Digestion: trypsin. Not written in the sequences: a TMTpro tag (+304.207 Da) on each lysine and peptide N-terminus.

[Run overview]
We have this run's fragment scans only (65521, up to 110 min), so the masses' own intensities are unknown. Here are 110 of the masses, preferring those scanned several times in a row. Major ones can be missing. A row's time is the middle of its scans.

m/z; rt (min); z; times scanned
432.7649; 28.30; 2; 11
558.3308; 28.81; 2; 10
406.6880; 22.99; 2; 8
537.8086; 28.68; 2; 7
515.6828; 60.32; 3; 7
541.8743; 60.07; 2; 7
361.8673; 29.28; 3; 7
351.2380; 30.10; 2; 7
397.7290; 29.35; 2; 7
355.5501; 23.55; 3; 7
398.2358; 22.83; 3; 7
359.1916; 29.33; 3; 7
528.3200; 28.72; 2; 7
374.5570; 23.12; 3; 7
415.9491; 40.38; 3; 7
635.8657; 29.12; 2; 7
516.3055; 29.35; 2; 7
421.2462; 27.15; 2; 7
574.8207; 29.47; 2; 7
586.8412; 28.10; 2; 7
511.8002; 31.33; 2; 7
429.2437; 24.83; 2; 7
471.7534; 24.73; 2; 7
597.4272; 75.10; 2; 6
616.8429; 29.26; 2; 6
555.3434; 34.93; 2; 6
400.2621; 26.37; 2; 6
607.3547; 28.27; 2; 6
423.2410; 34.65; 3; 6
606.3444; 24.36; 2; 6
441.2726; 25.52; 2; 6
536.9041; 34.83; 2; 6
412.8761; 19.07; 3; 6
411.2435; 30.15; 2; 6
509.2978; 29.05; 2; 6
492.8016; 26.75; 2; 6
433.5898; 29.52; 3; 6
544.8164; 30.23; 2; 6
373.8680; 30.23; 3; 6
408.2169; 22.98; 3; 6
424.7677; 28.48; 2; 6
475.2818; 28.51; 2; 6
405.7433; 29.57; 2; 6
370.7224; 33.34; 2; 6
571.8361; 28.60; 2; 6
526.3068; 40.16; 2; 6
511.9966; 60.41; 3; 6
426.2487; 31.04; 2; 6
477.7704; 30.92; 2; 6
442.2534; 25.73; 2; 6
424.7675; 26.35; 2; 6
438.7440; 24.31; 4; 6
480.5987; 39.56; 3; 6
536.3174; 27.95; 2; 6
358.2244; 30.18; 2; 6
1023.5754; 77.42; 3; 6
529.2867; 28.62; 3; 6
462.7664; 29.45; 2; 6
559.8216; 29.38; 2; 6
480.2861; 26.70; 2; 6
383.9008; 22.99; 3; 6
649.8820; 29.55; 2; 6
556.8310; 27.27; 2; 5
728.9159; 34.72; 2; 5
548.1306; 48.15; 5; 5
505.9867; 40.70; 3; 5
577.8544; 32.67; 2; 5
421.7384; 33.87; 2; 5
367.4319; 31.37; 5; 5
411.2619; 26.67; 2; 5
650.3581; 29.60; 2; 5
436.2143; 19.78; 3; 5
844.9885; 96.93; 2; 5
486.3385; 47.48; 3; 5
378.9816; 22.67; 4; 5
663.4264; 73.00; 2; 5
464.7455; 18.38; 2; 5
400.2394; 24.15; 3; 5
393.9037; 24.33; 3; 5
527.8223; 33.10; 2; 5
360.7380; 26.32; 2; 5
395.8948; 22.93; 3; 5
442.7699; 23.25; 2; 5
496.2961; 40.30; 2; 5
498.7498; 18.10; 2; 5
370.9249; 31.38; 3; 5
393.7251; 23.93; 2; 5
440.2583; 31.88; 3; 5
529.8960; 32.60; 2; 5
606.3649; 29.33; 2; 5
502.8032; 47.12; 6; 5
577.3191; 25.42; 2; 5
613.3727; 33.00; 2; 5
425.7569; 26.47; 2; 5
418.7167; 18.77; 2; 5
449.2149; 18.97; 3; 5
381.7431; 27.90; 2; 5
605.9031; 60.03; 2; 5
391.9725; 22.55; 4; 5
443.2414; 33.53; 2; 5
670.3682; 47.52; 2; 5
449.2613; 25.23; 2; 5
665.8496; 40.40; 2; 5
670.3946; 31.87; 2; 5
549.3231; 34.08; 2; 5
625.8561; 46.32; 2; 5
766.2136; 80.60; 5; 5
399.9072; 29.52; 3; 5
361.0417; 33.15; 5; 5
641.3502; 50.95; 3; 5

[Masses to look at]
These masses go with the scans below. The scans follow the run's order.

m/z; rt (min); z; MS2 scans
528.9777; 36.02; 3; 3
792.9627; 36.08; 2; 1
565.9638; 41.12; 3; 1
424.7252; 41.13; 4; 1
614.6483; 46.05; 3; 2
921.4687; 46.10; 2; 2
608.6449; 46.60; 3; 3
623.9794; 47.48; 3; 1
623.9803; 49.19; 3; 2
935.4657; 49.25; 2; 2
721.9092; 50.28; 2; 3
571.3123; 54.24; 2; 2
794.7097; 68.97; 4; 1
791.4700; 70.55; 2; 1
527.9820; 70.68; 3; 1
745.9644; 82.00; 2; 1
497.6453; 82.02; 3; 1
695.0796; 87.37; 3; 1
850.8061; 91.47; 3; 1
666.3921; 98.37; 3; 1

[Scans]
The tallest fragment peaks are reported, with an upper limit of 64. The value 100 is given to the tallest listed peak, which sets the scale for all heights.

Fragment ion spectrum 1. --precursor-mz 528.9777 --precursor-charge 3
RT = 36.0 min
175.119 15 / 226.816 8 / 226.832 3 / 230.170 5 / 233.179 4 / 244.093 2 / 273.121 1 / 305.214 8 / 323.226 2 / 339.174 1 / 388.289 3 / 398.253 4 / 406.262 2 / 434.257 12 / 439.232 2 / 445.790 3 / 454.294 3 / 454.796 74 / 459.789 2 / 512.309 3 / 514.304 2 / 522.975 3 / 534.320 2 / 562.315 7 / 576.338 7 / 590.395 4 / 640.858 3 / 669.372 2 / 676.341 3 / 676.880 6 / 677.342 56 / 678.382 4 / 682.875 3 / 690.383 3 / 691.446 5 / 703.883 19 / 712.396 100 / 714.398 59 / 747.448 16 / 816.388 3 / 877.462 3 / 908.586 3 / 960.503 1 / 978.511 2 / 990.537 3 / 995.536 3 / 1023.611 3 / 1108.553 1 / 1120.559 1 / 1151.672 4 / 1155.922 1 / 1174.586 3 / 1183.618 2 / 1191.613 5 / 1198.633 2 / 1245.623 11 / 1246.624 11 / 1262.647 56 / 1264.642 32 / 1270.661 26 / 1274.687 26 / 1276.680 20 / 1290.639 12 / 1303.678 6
Plausible peptides:
1) EQDISTKR (confidence 99%)
Peak identities: 175.119 [y(1)]; 305.214 [tag ion]; 398.253 [y(4) 2+]; 406.262 [a(1)]; 434.257 [b(1)]; 445.790 [y(5)-H2O 2+]; 454.796 [y(5) 2+]; 512.309 [y(6) 2+]; 522.975 [parent-H2O 3+]; 534.320 [a(2)]; 562.315 [b(2)]; 576.338 [y(7) 2+]; 590.395 [y(2)-NH3]; 677.342 [b(3)]; 691.446 [y(3)-NH3]; 877.462 [b(5)]; 908.586 [y(5)]; 960.503 [b(6)-H2O]; 978.511 [b(6)]; 1023.611 [y(6)]; 1151.672 [y(7)]

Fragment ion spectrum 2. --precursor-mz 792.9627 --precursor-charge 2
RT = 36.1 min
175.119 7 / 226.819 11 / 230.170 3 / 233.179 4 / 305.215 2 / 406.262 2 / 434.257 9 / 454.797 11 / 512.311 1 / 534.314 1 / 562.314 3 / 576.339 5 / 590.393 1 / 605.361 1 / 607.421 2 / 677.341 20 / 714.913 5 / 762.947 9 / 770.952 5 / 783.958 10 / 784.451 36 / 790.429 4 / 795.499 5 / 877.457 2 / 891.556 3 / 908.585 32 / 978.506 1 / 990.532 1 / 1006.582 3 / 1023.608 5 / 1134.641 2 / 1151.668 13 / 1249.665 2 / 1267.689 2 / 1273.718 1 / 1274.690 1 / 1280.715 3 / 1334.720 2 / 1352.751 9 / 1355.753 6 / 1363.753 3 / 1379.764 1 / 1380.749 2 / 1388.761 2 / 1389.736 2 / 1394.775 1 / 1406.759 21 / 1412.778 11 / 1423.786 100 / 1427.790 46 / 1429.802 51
Same neutral mass as scan 1, in a different charge state and at about the same time. Shared peaks include scan 1's b(6), y(1), y(5), y(5) 2+, y(6), y(6) 2+, y(7) and y(7) 2+.
Plausible peptides:
1) EQDISTKR (confidence 99%)
Peak identities: 175.119 [y(1)]; 305.215 [tag ion]; 406.262 [a(1)]; 434.257 [b(1)]; 454.797 [y(5) 2+]; 512.311 [y(6) 2+]; 562.314 [b(2)]; 576.339 [y(7) 2+]; 590.393 [y(2)-NH3]; 607.421 [y(2)]; 677.341 [b(3)]; 783.958 [parent-H2O 2+]; 784.451 [parent-NH3 2+]; 790.429 [b(4)]; 795.499 [y(4)]; 877.457 [b(5)]; 891.556 [y(5)-NH3]; 908.585 [y(5)]; 978.506 [b(6)]; 1006.582 [y(6)-NH3]; 1023.608 [y(6)]; 1134.641 [y(7)-NH3]; 1151.668 [y(7)]

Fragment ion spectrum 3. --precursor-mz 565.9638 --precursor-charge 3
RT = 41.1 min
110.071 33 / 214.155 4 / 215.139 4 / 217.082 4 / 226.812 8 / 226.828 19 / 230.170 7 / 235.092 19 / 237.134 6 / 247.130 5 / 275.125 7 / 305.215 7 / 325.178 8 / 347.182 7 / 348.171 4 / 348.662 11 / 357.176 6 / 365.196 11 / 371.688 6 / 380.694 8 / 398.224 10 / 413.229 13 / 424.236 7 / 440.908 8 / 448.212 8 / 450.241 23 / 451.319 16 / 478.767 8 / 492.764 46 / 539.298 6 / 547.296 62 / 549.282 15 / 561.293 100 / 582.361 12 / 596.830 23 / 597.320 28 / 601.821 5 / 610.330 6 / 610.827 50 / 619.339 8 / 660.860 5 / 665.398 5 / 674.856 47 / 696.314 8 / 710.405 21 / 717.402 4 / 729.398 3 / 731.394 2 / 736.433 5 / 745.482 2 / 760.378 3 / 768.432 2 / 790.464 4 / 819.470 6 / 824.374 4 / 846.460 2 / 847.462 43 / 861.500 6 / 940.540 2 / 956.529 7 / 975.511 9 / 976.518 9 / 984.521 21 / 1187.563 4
Plausible peptides:
1) YELHHHVQITD (confidence 99%)
Peak identities: 110.071 [imm(H)]; 215.139 [int. IT]; 217.082 [y(2)-H2O]; 235.092 [y(2)]; 237.134 [int. HV]; 247.130 [int. HH-CO]; 275.125 [int. HH]; 305.215 [tag ion]; 424.236 [b(4) 2+]; 492.764 [b(5) 2+]; 561.293 [b(6) 2+]; 597.320 [b(2)]; 601.821 [b(7)-H2O 2+]; 610.827 [b(7) 2+]; 674.856 [b(8) 2+]; 710.405 [b(3)]; 731.394 [b(9) 2+]; 819.470 [a(4)]; 847.462 [b(4)]; 956.529 [a(5)]; 984.521 [b(5)]

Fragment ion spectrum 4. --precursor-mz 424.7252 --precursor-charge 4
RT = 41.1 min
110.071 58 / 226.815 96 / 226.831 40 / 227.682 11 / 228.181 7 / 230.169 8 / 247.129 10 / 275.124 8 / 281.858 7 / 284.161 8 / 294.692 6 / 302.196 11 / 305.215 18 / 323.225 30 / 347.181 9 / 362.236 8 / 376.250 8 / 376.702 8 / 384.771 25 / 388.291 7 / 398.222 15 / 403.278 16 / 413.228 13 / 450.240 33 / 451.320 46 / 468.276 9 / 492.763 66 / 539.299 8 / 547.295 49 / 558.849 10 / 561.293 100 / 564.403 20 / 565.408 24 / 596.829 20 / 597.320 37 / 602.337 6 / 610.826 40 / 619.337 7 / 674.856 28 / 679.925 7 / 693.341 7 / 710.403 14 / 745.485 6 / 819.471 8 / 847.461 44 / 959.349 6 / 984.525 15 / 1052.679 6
The same neutral mass as scan 3, at another charge and at about the same time. Recurring here: scan 3's b(2), b(3), b(4), b(5), b(5) 2+, b(6) 2+, b(7) 2+ and b(8) 2+.
Plausible peptides:
1) YELHHHVQITD (confidence 99%)
Peak identities: 110.071 [imm(H)]; 247.129 [int. HH-CO]; 275.124 [int. HH]; 305.215 [tag ion]; 450.240 [b(8) 3+]; 468.276 [b(1)]; 492.763 [b(5) 2+]; 561.293 [b(6) 2+]; 597.320 [b(2)]; 610.826 [b(7) 2+]; 674.856 [b(8) 2+]; 710.403 [b(3)]; 819.471 [a(4)]; 847.461 [b(4)]; 984.525 [b(5)]

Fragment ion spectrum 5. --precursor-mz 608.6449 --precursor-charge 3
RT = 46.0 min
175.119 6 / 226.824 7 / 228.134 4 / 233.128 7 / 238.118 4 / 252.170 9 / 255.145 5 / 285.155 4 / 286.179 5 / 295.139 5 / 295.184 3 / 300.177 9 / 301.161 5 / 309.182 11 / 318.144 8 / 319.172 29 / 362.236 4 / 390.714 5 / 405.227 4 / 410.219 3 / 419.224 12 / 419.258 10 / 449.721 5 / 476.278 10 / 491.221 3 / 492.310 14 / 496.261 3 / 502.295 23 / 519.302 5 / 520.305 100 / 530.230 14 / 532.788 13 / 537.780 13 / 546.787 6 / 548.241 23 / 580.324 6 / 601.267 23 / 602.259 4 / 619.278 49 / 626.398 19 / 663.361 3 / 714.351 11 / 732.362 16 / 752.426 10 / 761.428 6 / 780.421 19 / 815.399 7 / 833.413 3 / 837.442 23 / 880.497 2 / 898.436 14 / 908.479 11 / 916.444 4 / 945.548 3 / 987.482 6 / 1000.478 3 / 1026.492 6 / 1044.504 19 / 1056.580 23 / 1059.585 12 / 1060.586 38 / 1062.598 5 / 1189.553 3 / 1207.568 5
Plausible peptides:
1) GGTPYGAT(-h2o)TIAGGDGSR (confidence 80%)
2) GGTPYGATT(-h2o)IAGGDGSR (confidence 5%)
Localization is not certain.
Peak identities under the best match: 175.119 [y(1)]; 301.161 [y(3)-H2O]; 318.144 [int. PYG]; 319.172 [y(3)]; 362.236 [b(1)]; 419.258 [b(2)]; 449.721 [y(10)-H2O 2+]; 491.221 [y(5)]; 492.310 [a(3)]; 502.295 [b(3)-H2O]; 520.305 [b(3)]; 530.230 [y(6)-H2O]; 548.241 [y(6)]; 601.267 [y(7)-H2O]; 619.278 [y(7)]; 714.351 [y(8)-H2O]; 732.362 [y(8)]; 752.426 [a(5)]; 780.421 [b(5)]; 815.399 [y(9)-H2O]; 833.413 [y(9)]; 837.442 [b(6)]; 898.436 [y(10)-H2O]; 908.479 [b(7)]; 916.444 [y(10)]; 987.482 [y(11)]; 1026.492 [y(12)-H2O]; 1044.504 [y(12)]; 1189.553 [y(13)-H2O]; 1207.568 [y(13)]

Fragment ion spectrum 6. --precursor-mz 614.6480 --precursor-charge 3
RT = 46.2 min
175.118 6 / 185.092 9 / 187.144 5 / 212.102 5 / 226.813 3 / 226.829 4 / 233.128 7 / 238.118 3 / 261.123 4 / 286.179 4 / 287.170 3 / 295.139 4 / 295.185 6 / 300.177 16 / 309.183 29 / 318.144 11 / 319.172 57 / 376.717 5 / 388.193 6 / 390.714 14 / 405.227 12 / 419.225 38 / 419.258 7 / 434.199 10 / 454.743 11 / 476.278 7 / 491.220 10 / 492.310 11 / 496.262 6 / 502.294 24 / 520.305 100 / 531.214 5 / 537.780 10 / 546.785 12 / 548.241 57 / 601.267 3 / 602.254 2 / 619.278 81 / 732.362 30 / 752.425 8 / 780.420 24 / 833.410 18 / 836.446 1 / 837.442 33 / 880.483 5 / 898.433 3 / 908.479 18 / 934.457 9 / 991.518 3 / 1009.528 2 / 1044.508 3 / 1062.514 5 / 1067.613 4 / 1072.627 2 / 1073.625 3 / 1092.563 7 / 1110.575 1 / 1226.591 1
Plausible peptides:
1) GGTPYGATTIAGGDGSR (confidence 99%)
Peak identities: 175.118 [y(1)]; 233.128 [int. PY-CO]; 261.123 [int. PY]; 318.144 [int. PYG]; 319.172 [y(3)]; 419.258 [b(2)]; 434.199 [y(4)]; 491.220 [y(5)]; 492.310 [a(3)]; 502.294 [b(3)-H2O]; 520.305 [b(3)]; 531.214 [y(6)-NH3]; 548.241 [y(6)]; 601.267 [y(7)-H2O]; 602.254 [y(7)-NH3]; 619.278 [y(7)]; 732.362 [y(8)]; 752.425 [a(5)]; 780.420 [b(5)]; 833.410 [y(9)]; 837.442 [b(6)]; 880.483 [a(7)]; 908.479 [b(7)]; 934.457 [y(10)]; 991.518 [b(8)-H2O]; 1009.528 [b(8)]; 1044.508 [y(12)-H2O]; 1062.514 [y(12)]; 1092.563 [b(9)-H2O]; 1110.575 [b(9)]

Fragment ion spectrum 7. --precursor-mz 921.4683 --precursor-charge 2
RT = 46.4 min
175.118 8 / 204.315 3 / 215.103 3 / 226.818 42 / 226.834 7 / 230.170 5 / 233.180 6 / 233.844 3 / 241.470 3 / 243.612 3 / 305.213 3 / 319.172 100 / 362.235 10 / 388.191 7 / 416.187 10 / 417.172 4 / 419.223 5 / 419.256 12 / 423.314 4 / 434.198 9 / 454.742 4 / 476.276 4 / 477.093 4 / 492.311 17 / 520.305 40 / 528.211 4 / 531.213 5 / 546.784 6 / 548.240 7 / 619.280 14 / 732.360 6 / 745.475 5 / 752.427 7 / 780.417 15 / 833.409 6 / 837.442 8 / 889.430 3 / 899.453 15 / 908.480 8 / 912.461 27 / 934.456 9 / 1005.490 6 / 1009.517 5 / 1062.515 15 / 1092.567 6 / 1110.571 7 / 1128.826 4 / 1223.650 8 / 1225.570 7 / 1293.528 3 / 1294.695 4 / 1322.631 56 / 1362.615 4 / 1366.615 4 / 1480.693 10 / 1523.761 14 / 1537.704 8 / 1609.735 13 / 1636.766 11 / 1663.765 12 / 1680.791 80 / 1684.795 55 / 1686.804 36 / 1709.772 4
Same neutral mass as scan 6, at another charge and at about the same time. Recurring here: that scan's y(3), y(4), y(6), y(7), y(8), y(9), y(10) and y(12).
Plausible peptides:
1) GGTPYGATTIAGGDGSR (confidence 99%)
Peak identities: 175.118 [y(1)]; 305.213 [tag ion]; 319.172 [y(3)]; 362.235 [b(1)]; 416.187 [y(4)-H2O]; 417.172 [y(4)-NH3]; 419.256 [b(2)]; 434.198 [y(4)]; 492.311 [a(3)]; 520.305 [b(3)]; 531.213 [y(6)-NH3]; 548.240 [y(6)]; 619.280 [y(7)]; 732.360 [y(8)]; 752.427 [a(5)]; 780.417 [b(5)]; 833.409 [y(9)]; 837.442 [b(6)]; 908.480 [b(7)]; 912.461 [parent-H2O 2+]; 934.456 [y(10)]; 1005.490 [y(11)]; 1009.517 [b(8)]; 1062.515 [y(12)]; 1092.567 [b(9)-H2O]; 1110.571 [b(9)]; 1223.650 [b(10)]; 1225.570 [y(13)]; 1294.695 [b(11)]; 1322.631 [y(14)]; 1480.693 [y(16)]; 1523.761 [b(14)]

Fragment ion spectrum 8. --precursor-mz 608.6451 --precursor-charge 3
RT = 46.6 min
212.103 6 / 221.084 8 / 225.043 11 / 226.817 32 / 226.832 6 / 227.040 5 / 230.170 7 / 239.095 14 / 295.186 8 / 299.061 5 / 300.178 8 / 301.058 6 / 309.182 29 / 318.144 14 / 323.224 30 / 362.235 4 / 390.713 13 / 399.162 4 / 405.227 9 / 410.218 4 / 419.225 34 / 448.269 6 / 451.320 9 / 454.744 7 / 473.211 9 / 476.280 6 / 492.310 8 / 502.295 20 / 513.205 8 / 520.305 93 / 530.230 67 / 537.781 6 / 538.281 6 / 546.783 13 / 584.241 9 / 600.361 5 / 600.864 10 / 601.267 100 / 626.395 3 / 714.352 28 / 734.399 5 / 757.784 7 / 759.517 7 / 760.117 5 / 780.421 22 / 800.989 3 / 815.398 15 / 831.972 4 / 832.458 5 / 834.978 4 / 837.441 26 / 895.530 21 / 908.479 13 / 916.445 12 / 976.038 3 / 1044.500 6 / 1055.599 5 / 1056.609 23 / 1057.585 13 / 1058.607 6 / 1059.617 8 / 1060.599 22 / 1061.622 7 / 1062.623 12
Plausible peptides:
1) GGTPYGATTIAGGD(-h2o)GSR (confidence 45%)
2) GGTPYGATTIAGGDGS(-h2o)R (confidence 40%)
Localization is not certain.
Peak identities under the best match: 318.144 [int. PYG]; 362.235 [b(1)]; 399.162 [y(4)-NH3]; 473.211 [y(5)]; 492.310 [a(3)]; 502.295 [b(3)-H2O]; 513.205 [y(6)-NH3]; 520.305 [b(3)]; 530.230 [y(6)]; 584.241 [y(7)-NH3]; 601.267 [y(7)]; 714.352 [y(8)]; 780.421 [b(5)]; 815.398 [y(9)]; 837.441 [b(6)]; 908.479 [b(7)]; 916.445 [y(10)]; 1044.500 [y(12)]

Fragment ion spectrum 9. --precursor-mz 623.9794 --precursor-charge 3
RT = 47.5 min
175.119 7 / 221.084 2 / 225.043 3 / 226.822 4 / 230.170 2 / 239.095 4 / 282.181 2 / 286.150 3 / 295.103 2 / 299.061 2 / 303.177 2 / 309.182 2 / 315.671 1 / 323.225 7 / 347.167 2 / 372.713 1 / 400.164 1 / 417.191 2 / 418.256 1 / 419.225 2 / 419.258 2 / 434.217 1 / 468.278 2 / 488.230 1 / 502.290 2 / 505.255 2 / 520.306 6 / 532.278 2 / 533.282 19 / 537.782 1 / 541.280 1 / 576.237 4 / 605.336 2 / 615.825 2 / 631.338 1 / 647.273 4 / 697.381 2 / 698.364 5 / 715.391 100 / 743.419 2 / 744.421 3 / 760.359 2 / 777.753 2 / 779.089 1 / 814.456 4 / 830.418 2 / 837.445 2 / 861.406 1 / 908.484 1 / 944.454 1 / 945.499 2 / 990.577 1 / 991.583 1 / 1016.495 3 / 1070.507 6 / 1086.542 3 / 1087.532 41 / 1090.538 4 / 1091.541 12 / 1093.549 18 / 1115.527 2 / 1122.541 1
Plausible peptides:
1) GGTPYGATTIAGGDGS(fo)R (confidence 40%)
Peak identities: 175.119 [y(1)]; 347.167 [y(3)]; 419.258 [b(2)]; 502.290 [b(3)-H2O]; 520.306 [b(3)]; 576.237 [y(6)]; 647.273 [y(7)]; 760.359 [y(8)]; 837.445 [b(6)]; 861.406 [y(9)]; 908.484 [b(7)]

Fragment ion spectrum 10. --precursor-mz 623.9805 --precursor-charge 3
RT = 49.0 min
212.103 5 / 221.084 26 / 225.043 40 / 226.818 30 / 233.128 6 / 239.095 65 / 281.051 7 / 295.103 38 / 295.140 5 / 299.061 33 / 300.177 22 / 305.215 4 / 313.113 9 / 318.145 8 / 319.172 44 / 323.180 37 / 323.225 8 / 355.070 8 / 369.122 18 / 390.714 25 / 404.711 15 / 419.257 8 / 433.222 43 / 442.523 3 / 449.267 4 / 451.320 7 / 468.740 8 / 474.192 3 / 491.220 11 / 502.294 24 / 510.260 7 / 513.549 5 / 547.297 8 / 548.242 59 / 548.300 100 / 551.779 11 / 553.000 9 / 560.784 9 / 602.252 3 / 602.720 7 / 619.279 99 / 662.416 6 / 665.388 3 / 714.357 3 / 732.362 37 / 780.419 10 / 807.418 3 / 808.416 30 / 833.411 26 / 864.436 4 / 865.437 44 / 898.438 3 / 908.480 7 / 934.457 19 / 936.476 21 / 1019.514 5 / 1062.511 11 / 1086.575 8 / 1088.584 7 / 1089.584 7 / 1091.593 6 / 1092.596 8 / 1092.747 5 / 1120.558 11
Against scan 6, the neutral mass is about 28.00 Da heavier. Shared peaks include scan 6's y(3), y(5), y(6), y(7), y(8), y(9), y(10) and y(12). Shifted by that mass: that scan's b(3) to 548.300, b(5) to 808.416, b(6) to 865.437, b(7) to 936.476.
Plausible peptides:
1) GGT(fo)PYGATTIAGGDGSR (confidence 90%)
Peak identities: 305.215 [tag ion]; 318.145 [int. PYG]; 319.172 [y(3)]; 419.257 [b(2)]; 474.192 [y(5)-NH3]; 491.220 [y(5)]; 548.242 [y(6)]; 548.300 [b(3)]; 602.252 [y(7)-NH3]; 619.279 [y(7)]; 714.357 [y(8)-H2O]; 732.362 [y(8)]; 780.419 [a(5)]; 808.416 [b(5)]; 833.411 [y(9)]; 865.437 [b(6)]; 908.480 [a(7)]; 934.457 [y(10)]; 936.476 [b(7)]; 1019.514 [b(8)-H2O]; 1062.511 [y(12)]; 1120.558 [b(9)-H2O]

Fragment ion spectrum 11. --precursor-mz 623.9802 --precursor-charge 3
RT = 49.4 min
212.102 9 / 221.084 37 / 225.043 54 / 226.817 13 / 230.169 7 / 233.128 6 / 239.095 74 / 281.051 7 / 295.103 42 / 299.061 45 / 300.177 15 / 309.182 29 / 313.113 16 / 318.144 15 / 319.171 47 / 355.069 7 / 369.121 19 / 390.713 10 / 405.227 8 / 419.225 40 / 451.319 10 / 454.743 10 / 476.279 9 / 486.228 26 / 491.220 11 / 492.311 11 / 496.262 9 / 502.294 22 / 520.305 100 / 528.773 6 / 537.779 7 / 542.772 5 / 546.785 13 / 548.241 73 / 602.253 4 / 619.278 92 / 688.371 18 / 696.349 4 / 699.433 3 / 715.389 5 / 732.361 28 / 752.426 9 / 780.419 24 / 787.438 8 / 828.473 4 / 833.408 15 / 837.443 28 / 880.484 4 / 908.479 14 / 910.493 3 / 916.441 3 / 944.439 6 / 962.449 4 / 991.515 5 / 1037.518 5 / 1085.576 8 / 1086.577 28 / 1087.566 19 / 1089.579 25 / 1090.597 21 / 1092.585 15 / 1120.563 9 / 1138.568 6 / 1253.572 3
The same precursor as scan 10 and at about the same time. A modification may sit on another residue here, which would move the fragments between the two sites. Shared peaks include scan 10's y(3), y(5), y(6), y(7), y(8) and y(9).
Plausible peptides:
1) GGTPYGAT(fo)TIAGGDGSR (confidence 90%)
Peak identities: 318.144 [int. PYG]; 319.171 [y(3)]; 491.220 [y(5)]; 492.311 [a(3)]; 502.294 [b(3)-H2O]; 520.305 [b(3)]; 548.241 [y(6)]; 602.253 [y(7)-NH3]; 619.278 [y(7)]; 732.361 [y(8)]; 752.426 [a(5)]; 780.419 [b(5)]; 833.408 [y(9)]; 837.443 [b(6)]; 880.484 [a(7)]; 908.479 [b(7)]; 944.439 [y(10)-H2O]; 962.449 [y(10)]; 1037.518 [b(8)]; 1120.563 [b(9)-H2O]; 1138.568 [b(9)]; 1253.572 [y(13)]

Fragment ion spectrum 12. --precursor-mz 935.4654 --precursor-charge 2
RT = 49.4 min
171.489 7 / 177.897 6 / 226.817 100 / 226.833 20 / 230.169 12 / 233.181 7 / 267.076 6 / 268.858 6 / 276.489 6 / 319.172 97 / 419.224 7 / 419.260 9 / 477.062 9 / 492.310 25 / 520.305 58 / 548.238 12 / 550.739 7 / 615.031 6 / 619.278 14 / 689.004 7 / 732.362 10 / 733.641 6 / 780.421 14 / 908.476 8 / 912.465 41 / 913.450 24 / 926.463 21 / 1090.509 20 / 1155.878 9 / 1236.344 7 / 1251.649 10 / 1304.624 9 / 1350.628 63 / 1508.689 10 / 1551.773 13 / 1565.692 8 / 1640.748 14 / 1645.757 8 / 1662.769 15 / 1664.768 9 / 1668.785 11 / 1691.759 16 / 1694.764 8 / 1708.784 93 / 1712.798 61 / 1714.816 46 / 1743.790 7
Plausible peptides:
1) GGTPYGAT(fo)TIAGGDGSR (confidence 45%)
2) GGTPYGATT(fo)IAGGDGSR (confidence 45%)
Localization is not certain.
Peak identities under the best match: 319.172 [y(3)]; 419.260 [b(2)]; 492.310 [a(3)]; 520.305 [b(3)]; 548.238 [y(6)]; 619.278 [y(7)]; 732.362 [y(8)]; 780.421 [b(5)]; 908.476 [b(7)]; 926.463 [parent-H2O 2+]; 1090.509 [y(12)]; 1251.649 [b(10)]; 1350.628 [y(14)]; 1508.689 [y(16)]; 1551.773 [b(14)]

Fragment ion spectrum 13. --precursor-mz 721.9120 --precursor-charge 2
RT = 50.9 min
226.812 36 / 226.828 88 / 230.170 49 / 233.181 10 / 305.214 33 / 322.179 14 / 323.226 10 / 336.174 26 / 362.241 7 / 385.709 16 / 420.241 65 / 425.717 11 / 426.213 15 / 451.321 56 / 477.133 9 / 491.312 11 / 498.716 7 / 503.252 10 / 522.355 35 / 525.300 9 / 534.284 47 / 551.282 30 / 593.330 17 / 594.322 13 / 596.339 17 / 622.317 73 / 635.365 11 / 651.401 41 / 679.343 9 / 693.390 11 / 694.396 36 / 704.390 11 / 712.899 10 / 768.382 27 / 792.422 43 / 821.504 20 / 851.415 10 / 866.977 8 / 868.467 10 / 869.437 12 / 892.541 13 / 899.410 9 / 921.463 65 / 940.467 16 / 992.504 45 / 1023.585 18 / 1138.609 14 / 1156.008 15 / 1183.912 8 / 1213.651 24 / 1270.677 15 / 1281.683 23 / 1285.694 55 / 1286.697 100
Plausible peptides:
1) DMAVAEAK (confidence 99%)
Peak identities: 305.214 [tag ion]; 420.241 [b(1)]; 451.321 [y(1)]; 522.355 [y(2)]; 551.282 [b(2)]; 594.322 [a(3)]; 622.317 [b(3)]; 651.401 [y(3)]; 712.899 [parent-H2O 2+]; 792.422 [b(5)]; 821.504 [y(5)]; 892.541 [y(6)]; 921.463 [b(6)]; 992.504 [b(7)]; 1023.585 [y(7)]

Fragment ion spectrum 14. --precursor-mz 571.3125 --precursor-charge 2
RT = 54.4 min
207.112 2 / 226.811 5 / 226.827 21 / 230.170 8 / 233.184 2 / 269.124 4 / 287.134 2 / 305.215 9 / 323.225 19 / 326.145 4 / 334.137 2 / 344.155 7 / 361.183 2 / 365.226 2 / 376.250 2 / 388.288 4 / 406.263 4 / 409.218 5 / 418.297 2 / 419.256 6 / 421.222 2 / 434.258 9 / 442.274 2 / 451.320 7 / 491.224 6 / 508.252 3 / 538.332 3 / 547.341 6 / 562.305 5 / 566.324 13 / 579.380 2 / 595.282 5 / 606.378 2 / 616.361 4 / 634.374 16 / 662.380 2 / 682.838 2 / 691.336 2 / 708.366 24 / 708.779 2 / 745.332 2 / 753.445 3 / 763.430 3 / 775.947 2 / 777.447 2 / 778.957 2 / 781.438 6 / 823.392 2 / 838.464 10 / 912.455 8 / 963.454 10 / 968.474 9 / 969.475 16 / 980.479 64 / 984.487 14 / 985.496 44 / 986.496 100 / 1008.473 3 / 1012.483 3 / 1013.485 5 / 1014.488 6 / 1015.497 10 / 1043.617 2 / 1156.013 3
Plausible peptides:
1) ELSFGER (confidence 98%)
Peak identities: 287.134 [y(2)-NH3]; 305.215 [tag ion]; 334.137 [int. FGE]; 344.155 [y(3)-NH3]; 361.183 [y(3)]; 406.263 [a(1)]; 434.258 [b(1)]; 491.224 [y(4)-NH3]; 508.252 [y(4)]; 547.341 [b(2)]; 562.305 [parent-H2O 2+]; 595.282 [y(5)]; 606.378 [a(3)]; 616.361 [b(3)-H2O]; 634.374 [b(3)]; 691.336 [y(6)-NH3]; 708.366 [y(6)]; 753.445 [a(4)]; 763.430 [b(4)-H2O]; 781.438 [b(4)]; 838.464 [b(5)]

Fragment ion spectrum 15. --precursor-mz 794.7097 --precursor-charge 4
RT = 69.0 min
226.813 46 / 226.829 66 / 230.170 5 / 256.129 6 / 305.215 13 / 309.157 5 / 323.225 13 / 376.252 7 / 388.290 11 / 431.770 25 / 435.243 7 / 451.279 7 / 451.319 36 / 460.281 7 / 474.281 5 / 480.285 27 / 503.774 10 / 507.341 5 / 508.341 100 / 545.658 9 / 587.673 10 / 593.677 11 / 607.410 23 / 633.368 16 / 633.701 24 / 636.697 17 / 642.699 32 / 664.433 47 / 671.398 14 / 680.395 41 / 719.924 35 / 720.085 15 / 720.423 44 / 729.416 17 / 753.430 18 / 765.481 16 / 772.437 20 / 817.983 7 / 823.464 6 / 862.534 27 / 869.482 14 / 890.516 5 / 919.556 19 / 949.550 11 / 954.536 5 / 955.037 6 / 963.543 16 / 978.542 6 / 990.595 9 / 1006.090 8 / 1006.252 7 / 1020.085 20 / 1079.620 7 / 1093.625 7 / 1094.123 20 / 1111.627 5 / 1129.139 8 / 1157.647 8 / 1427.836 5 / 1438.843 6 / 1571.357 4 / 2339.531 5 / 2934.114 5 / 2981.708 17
Plausible peptides:
1) AGLGHEHKPVGSFLFAGPTGVGK (confidence 99%)
Peak identities: 256.129 [int. GPT]; 305.215 [tag ion]; 376.252 [b(1)]; 431.770 [y(6) 2+]; 435.243 [b(6) 2+]; 451.279 [y(7)-H2O 2+]; 451.319 [y(1)]; 460.281 [y(7) 2+]; 480.285 [b(8) 3+]; 503.774 [b(7) 2+]; 508.341 [y(2)]; 545.658 [b(10) 3+]; 593.677 [b(12) 3+]; 607.410 [y(3)]; 642.699 [b(13) 3+]; 664.433 [y(4)]; 680.395 [b(14) 3+]; 719.924 [b(8) 2+]; 720.423 [b(8) 2+ isotope]; 729.416 [b(15) 3+]; 765.481 [y(5)]; 817.983 [b(10) 2+]; 862.534 [y(6)]; 869.482 [b(6)]; 919.556 [y(7)]; 954.536 [b(13)-H2O 2+]; 955.037 [b(13)-NH3 2+]; 963.543 [b(13) 2+]; 990.595 [y(8)]; 1020.085 [b(14) 2+]; 1093.625 [b(15) 2+]; 1129.139 [b(16) 2+]; 1157.647 [b(17) 2+]; 1438.843 [b(8)]

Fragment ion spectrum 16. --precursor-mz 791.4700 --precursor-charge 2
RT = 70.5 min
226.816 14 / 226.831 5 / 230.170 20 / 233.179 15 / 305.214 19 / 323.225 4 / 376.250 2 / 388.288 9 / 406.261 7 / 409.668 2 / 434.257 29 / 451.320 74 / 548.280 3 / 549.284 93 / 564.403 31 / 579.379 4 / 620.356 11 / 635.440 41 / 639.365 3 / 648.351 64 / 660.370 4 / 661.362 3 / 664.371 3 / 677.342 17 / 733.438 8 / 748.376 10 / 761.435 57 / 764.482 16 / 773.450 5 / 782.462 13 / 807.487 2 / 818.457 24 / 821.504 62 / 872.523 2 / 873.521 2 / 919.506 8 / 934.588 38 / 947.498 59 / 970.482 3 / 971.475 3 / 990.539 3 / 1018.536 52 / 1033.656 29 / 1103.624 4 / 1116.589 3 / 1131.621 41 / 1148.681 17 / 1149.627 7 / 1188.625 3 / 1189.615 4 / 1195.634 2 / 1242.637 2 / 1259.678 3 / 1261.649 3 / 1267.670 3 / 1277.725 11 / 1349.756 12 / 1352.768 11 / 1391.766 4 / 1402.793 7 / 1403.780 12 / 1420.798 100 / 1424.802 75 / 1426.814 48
Plausible peptides:
1) EDVLGEALK (confidence 99%)
Peak identities: 305.214 [tag ion]; 406.261 [a(1)]; 434.257 [b(1)]; 451.320 [y(1)]; 549.284 [b(2)]; 564.403 [y(2)]; 620.356 [a(3)]; 635.440 [y(3)]; 648.351 [b(3)]; 733.438 [a(4)]; 761.435 [b(4)]; 764.482 [y(4)]; 782.462 [parent-H2O 2+]; 818.457 [b(5)]; 821.504 [y(5)]; 919.506 [a(6)]; 934.588 [y(6)]; 947.498 [b(6)]; 990.539 [a(7)]; 1018.536 [b(7)]; 1033.656 [y(7)]; 1103.624 [a(8)]; 1131.621 [b(8)]; 1148.681 [y(8)]

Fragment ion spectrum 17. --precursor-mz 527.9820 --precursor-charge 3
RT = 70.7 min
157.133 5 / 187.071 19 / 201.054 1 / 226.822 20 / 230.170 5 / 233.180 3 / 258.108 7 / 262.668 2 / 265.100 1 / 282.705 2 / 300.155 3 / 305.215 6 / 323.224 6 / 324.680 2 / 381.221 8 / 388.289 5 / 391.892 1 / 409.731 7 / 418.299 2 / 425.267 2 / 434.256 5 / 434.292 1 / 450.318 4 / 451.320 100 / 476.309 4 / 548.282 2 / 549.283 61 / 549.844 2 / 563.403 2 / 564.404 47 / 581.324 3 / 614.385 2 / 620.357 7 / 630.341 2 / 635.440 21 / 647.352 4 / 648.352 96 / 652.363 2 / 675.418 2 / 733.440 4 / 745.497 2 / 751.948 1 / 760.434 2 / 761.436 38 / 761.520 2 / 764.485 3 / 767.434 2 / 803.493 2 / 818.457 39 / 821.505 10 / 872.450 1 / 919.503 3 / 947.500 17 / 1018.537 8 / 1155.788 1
The same neutral mass as scan 16, at another charge and at about the same time. Shared peaks include scan 16's b(5), b(6), b(7), y(1), y(2), y(3), y(4) and y(5).
Plausible peptides:
1) EDVLGEALK (confidence 99%)
Peak identities: 187.071 [int. GE]; 258.108 [int. GEA]; 282.705 [y(2) 2+]; 300.155 [int. LGE]; 305.215 [tag ion]; 434.256 [b(1)]; 434.292 [y(1)-NH3]; 451.320 [y(1)]; 549.283 [b(2)]; 564.404 [y(2)]; 620.357 [a(3)]; 630.341 [b(3)-H2O]; 635.440 [y(3)]; 648.352 [b(3)]; 733.440 [a(4)]; 761.436 [b(4)]; 764.485 [y(4)]; 803.493 [y(5)-H2O]; 818.457 [b(5)]; 821.505 [y(5)]; 919.503 [a(6)]; 947.500 [b(6)]; 1018.537 [b(7)]

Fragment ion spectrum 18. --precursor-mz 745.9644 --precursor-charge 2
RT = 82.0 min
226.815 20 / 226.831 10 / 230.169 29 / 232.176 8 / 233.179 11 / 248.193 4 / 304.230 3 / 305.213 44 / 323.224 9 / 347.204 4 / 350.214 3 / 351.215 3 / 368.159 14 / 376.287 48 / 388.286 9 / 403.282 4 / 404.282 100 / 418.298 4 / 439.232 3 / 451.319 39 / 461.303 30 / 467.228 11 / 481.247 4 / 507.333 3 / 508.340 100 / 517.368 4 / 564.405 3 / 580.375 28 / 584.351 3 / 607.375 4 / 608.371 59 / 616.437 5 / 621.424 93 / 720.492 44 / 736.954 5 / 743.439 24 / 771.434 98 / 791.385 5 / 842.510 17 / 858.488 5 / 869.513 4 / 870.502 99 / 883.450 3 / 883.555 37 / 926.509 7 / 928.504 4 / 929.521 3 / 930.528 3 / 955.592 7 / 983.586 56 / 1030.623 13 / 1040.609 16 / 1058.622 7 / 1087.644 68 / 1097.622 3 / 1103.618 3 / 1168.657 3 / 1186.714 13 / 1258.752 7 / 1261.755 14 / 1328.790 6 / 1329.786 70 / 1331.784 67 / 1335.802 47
Plausible peptides:
1) VGFYVLGK (confidence 99%)
Peak identities: 305.213 [tag ion]; 368.159 [int. GFY]; 376.287 [a(1)]; 404.282 [b(1)]; 451.319 [y(1)]; 461.303 [b(2)]; 467.228 [int. GFYV]; 508.340 [y(2)]; 580.375 [a(3)]; 608.371 [b(3)]; 621.424 [y(3)]; 720.492 [y(4)]; 736.954 [parent-H2O 2+]; 743.439 [a(4)]; 771.434 [b(4)]; 842.510 [a(5)]; 870.502 [b(5)]; 883.555 [y(5)]; 955.592 [a(6)]; 983.586 [b(6)]; 1030.623 [y(6)]; 1040.609 [b(7)]; 1087.644 [y(7)]

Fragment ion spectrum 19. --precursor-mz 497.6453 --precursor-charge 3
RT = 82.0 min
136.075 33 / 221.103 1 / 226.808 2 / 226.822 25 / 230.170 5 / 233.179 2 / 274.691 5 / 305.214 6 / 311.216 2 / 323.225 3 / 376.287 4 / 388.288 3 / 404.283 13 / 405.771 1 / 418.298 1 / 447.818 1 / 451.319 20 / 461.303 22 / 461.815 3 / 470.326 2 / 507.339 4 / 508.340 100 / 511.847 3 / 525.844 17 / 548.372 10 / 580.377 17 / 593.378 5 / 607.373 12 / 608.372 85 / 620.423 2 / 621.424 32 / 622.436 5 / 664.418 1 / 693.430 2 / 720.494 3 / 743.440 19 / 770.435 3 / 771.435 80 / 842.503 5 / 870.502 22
Same neutral mass as scan 18, in a different charge state and at about the same time. Shared peaks include scan 18's b(2), b(3), b(4), b(5), y(1), y(2), y(3) and y(4).
Plausible peptides:
1) VGFYVLGK (confidence 99%)
Peak identities: 136.075 [imm(Y)]; 305.214 [tag ion]; 311.216 [y(3) 2+]; 376.287 [a(1)]; 404.283 [b(1)]; 451.319 [y(1)]; 461.303 [b(2)]; 508.340 [y(2)]; 580.377 [a(3)]; 608.372 [b(3)]; 621.424 [y(3)]; 720.494 [y(4)]; 743.440 [a(4)]; 771.435 [b(4)]; 842.503 [a(5)]; 870.502 [b(5)]

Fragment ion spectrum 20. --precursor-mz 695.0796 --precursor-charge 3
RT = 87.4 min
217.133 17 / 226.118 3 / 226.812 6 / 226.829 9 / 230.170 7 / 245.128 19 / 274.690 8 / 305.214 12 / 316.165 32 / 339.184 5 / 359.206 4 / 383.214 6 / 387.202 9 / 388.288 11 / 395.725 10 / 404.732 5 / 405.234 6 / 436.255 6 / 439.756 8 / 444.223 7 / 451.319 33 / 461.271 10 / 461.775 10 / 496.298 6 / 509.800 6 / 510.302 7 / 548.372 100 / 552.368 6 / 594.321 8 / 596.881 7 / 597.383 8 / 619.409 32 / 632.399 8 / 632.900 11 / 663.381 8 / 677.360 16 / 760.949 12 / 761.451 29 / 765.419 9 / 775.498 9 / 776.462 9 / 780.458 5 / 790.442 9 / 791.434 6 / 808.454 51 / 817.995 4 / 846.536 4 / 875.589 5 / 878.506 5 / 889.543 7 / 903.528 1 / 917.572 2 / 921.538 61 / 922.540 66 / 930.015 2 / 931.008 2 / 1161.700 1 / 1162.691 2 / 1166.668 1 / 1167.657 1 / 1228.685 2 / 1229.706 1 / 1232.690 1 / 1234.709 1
Plausible peptides:
1) MSATLLPFAAGVAPK as its M+1 isotope (confidence 99%)
Peak identities: 217.133 [int. PF-CO]; 245.128 [int. PF]; 274.690 [y(2) 2+]; 305.214 [tag ion]; 316.165 [int. PFA]; 387.202 [int. PFAA]; 436.255 [b(1)]; 444.223 [int. PFAAG]; 451.319 [y(1)]; 548.372 [y(2)]; 594.321 [b(3)]; 619.409 [y(3)]; 677.360 [b(4)-H2O]; 775.498 [y(5)]; 780.458 [a(5)]; 790.442 [b(5)-H2O]; 808.454 [b(5)]; 846.536 [y(6)]; 903.528 [b(6)-H2O]; 917.572 [y(7)]; 921.538 [b(6)]; 922.540 [b(6) isotope]; 1161.700 [y(9)]

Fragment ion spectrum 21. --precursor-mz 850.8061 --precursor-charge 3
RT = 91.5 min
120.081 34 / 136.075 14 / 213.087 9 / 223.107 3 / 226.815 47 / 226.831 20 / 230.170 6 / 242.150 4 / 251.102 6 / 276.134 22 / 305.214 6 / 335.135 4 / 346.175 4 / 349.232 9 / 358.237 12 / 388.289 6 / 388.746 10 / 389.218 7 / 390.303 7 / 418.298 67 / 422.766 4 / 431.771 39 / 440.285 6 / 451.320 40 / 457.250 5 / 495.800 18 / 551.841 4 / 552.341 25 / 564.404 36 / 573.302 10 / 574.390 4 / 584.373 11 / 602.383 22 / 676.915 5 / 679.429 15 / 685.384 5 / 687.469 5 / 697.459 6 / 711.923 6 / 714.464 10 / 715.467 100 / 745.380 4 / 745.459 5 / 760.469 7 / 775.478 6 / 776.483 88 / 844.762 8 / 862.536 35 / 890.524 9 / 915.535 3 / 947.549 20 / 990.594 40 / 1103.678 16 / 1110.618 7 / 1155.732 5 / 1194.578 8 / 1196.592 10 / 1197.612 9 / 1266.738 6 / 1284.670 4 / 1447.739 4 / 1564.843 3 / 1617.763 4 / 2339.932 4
Plausible peptides:
1) IPSLFQLYSSYGNPDLK (confidence 99%)
Peak identities: 120.081 [imm(F)]; 136.075 [imm(Y)]; 213.087 [int. PD]; 223.107 [int. YS-CO]; 242.150 [int. QL]; 251.102 [int. YS]; 276.134 [int. FQ]; 305.214 [tag ion]; 335.135 [int. YGN]; 388.746 [y(4) 2+]; 389.218 [int. LFQ]; 390.303 [a(1)]; 418.298 [b(1)]; 451.320 [y(1)]; 564.404 [y(2)]; 573.302 [int. PSLFQ]; 574.390 [a(3)]; 584.373 [b(3)-H2O]; 602.383 [b(3)]; 679.429 [y(3)]; 687.469 [a(4)]; 697.459 [b(4)-H2O]; 715.467 [b(4)]; 776.483 [y(4)]; 862.536 [b(5)]; 890.524 [y(5)]; 947.549 [y(6)]; 990.594 [b(6)]; 1103.678 [b(7)]; 1110.618 [y(7)]; 1266.738 [b(8)]; 1284.670 [y(9)]; 1447.739 [y(10)]

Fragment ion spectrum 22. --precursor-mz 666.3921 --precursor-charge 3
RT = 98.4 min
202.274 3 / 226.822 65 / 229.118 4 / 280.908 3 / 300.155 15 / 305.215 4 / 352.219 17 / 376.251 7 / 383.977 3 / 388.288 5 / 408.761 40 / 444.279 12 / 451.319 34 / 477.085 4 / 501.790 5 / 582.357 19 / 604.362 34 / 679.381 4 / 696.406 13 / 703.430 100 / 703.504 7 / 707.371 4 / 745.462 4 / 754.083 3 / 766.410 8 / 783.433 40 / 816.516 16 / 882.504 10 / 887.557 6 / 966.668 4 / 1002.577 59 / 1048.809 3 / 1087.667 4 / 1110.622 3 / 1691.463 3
Plausible peptides:
1) ALDVLADLVSNMK (confidence 99%)
Peak identities: 229.118 [int. LD]; 300.155 [int. LAD]; 305.215 [tag ion]; 376.251 [b(1)]; 451.319 [y(1)]; 582.357 [y(2)]; 604.362 [b(3)]; 679.381 [y(3)-NH3]; 696.406 [y(3)]; 703.430 [b(4)]; 766.410 [y(4)-NH3]; 783.433 [y(4)]; 816.516 [b(5)]; 882.504 [y(5)]; 887.557 [b(6)]; 1002.577 [b(7)]; 1110.622 [y(7)]

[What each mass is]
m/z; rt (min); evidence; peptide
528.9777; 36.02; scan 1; EQDISTKR
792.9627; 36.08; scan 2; EQDISTKR
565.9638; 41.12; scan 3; YELHHHVQITD
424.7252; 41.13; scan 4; YELHHHVQITD
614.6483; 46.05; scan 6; GGTPYGATTIAGGDGSR
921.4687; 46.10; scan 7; GGTPYGATTIAGGDGSR
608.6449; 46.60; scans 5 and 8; GGTPYGAT(-h2o)TIAGGDGSR (site uncertain)
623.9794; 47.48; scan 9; GGTPYGATTIAGGDGS(fo)R (only a guess)
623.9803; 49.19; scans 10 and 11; GGT(fo)PYGATTIAGGDGSR
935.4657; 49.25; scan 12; GGTPYGAT(fo)TIAGGDGSR (site uncertain)
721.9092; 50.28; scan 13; DMAVAEAK
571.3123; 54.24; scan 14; ELSFGER
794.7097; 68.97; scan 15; AGLGHEHKPVGSFLFAGPTGVGK
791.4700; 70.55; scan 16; EDVLGEALK
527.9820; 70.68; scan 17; EDVLGEALK
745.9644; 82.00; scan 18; VGFYVLGK
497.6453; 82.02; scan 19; VGFYVLGK
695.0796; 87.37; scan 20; MSATLLPFAAGVAPK as its M+1 isotope
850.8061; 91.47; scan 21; IPSLFQLYSSYGNPDLK
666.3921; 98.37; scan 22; ALDVLADLVSNMK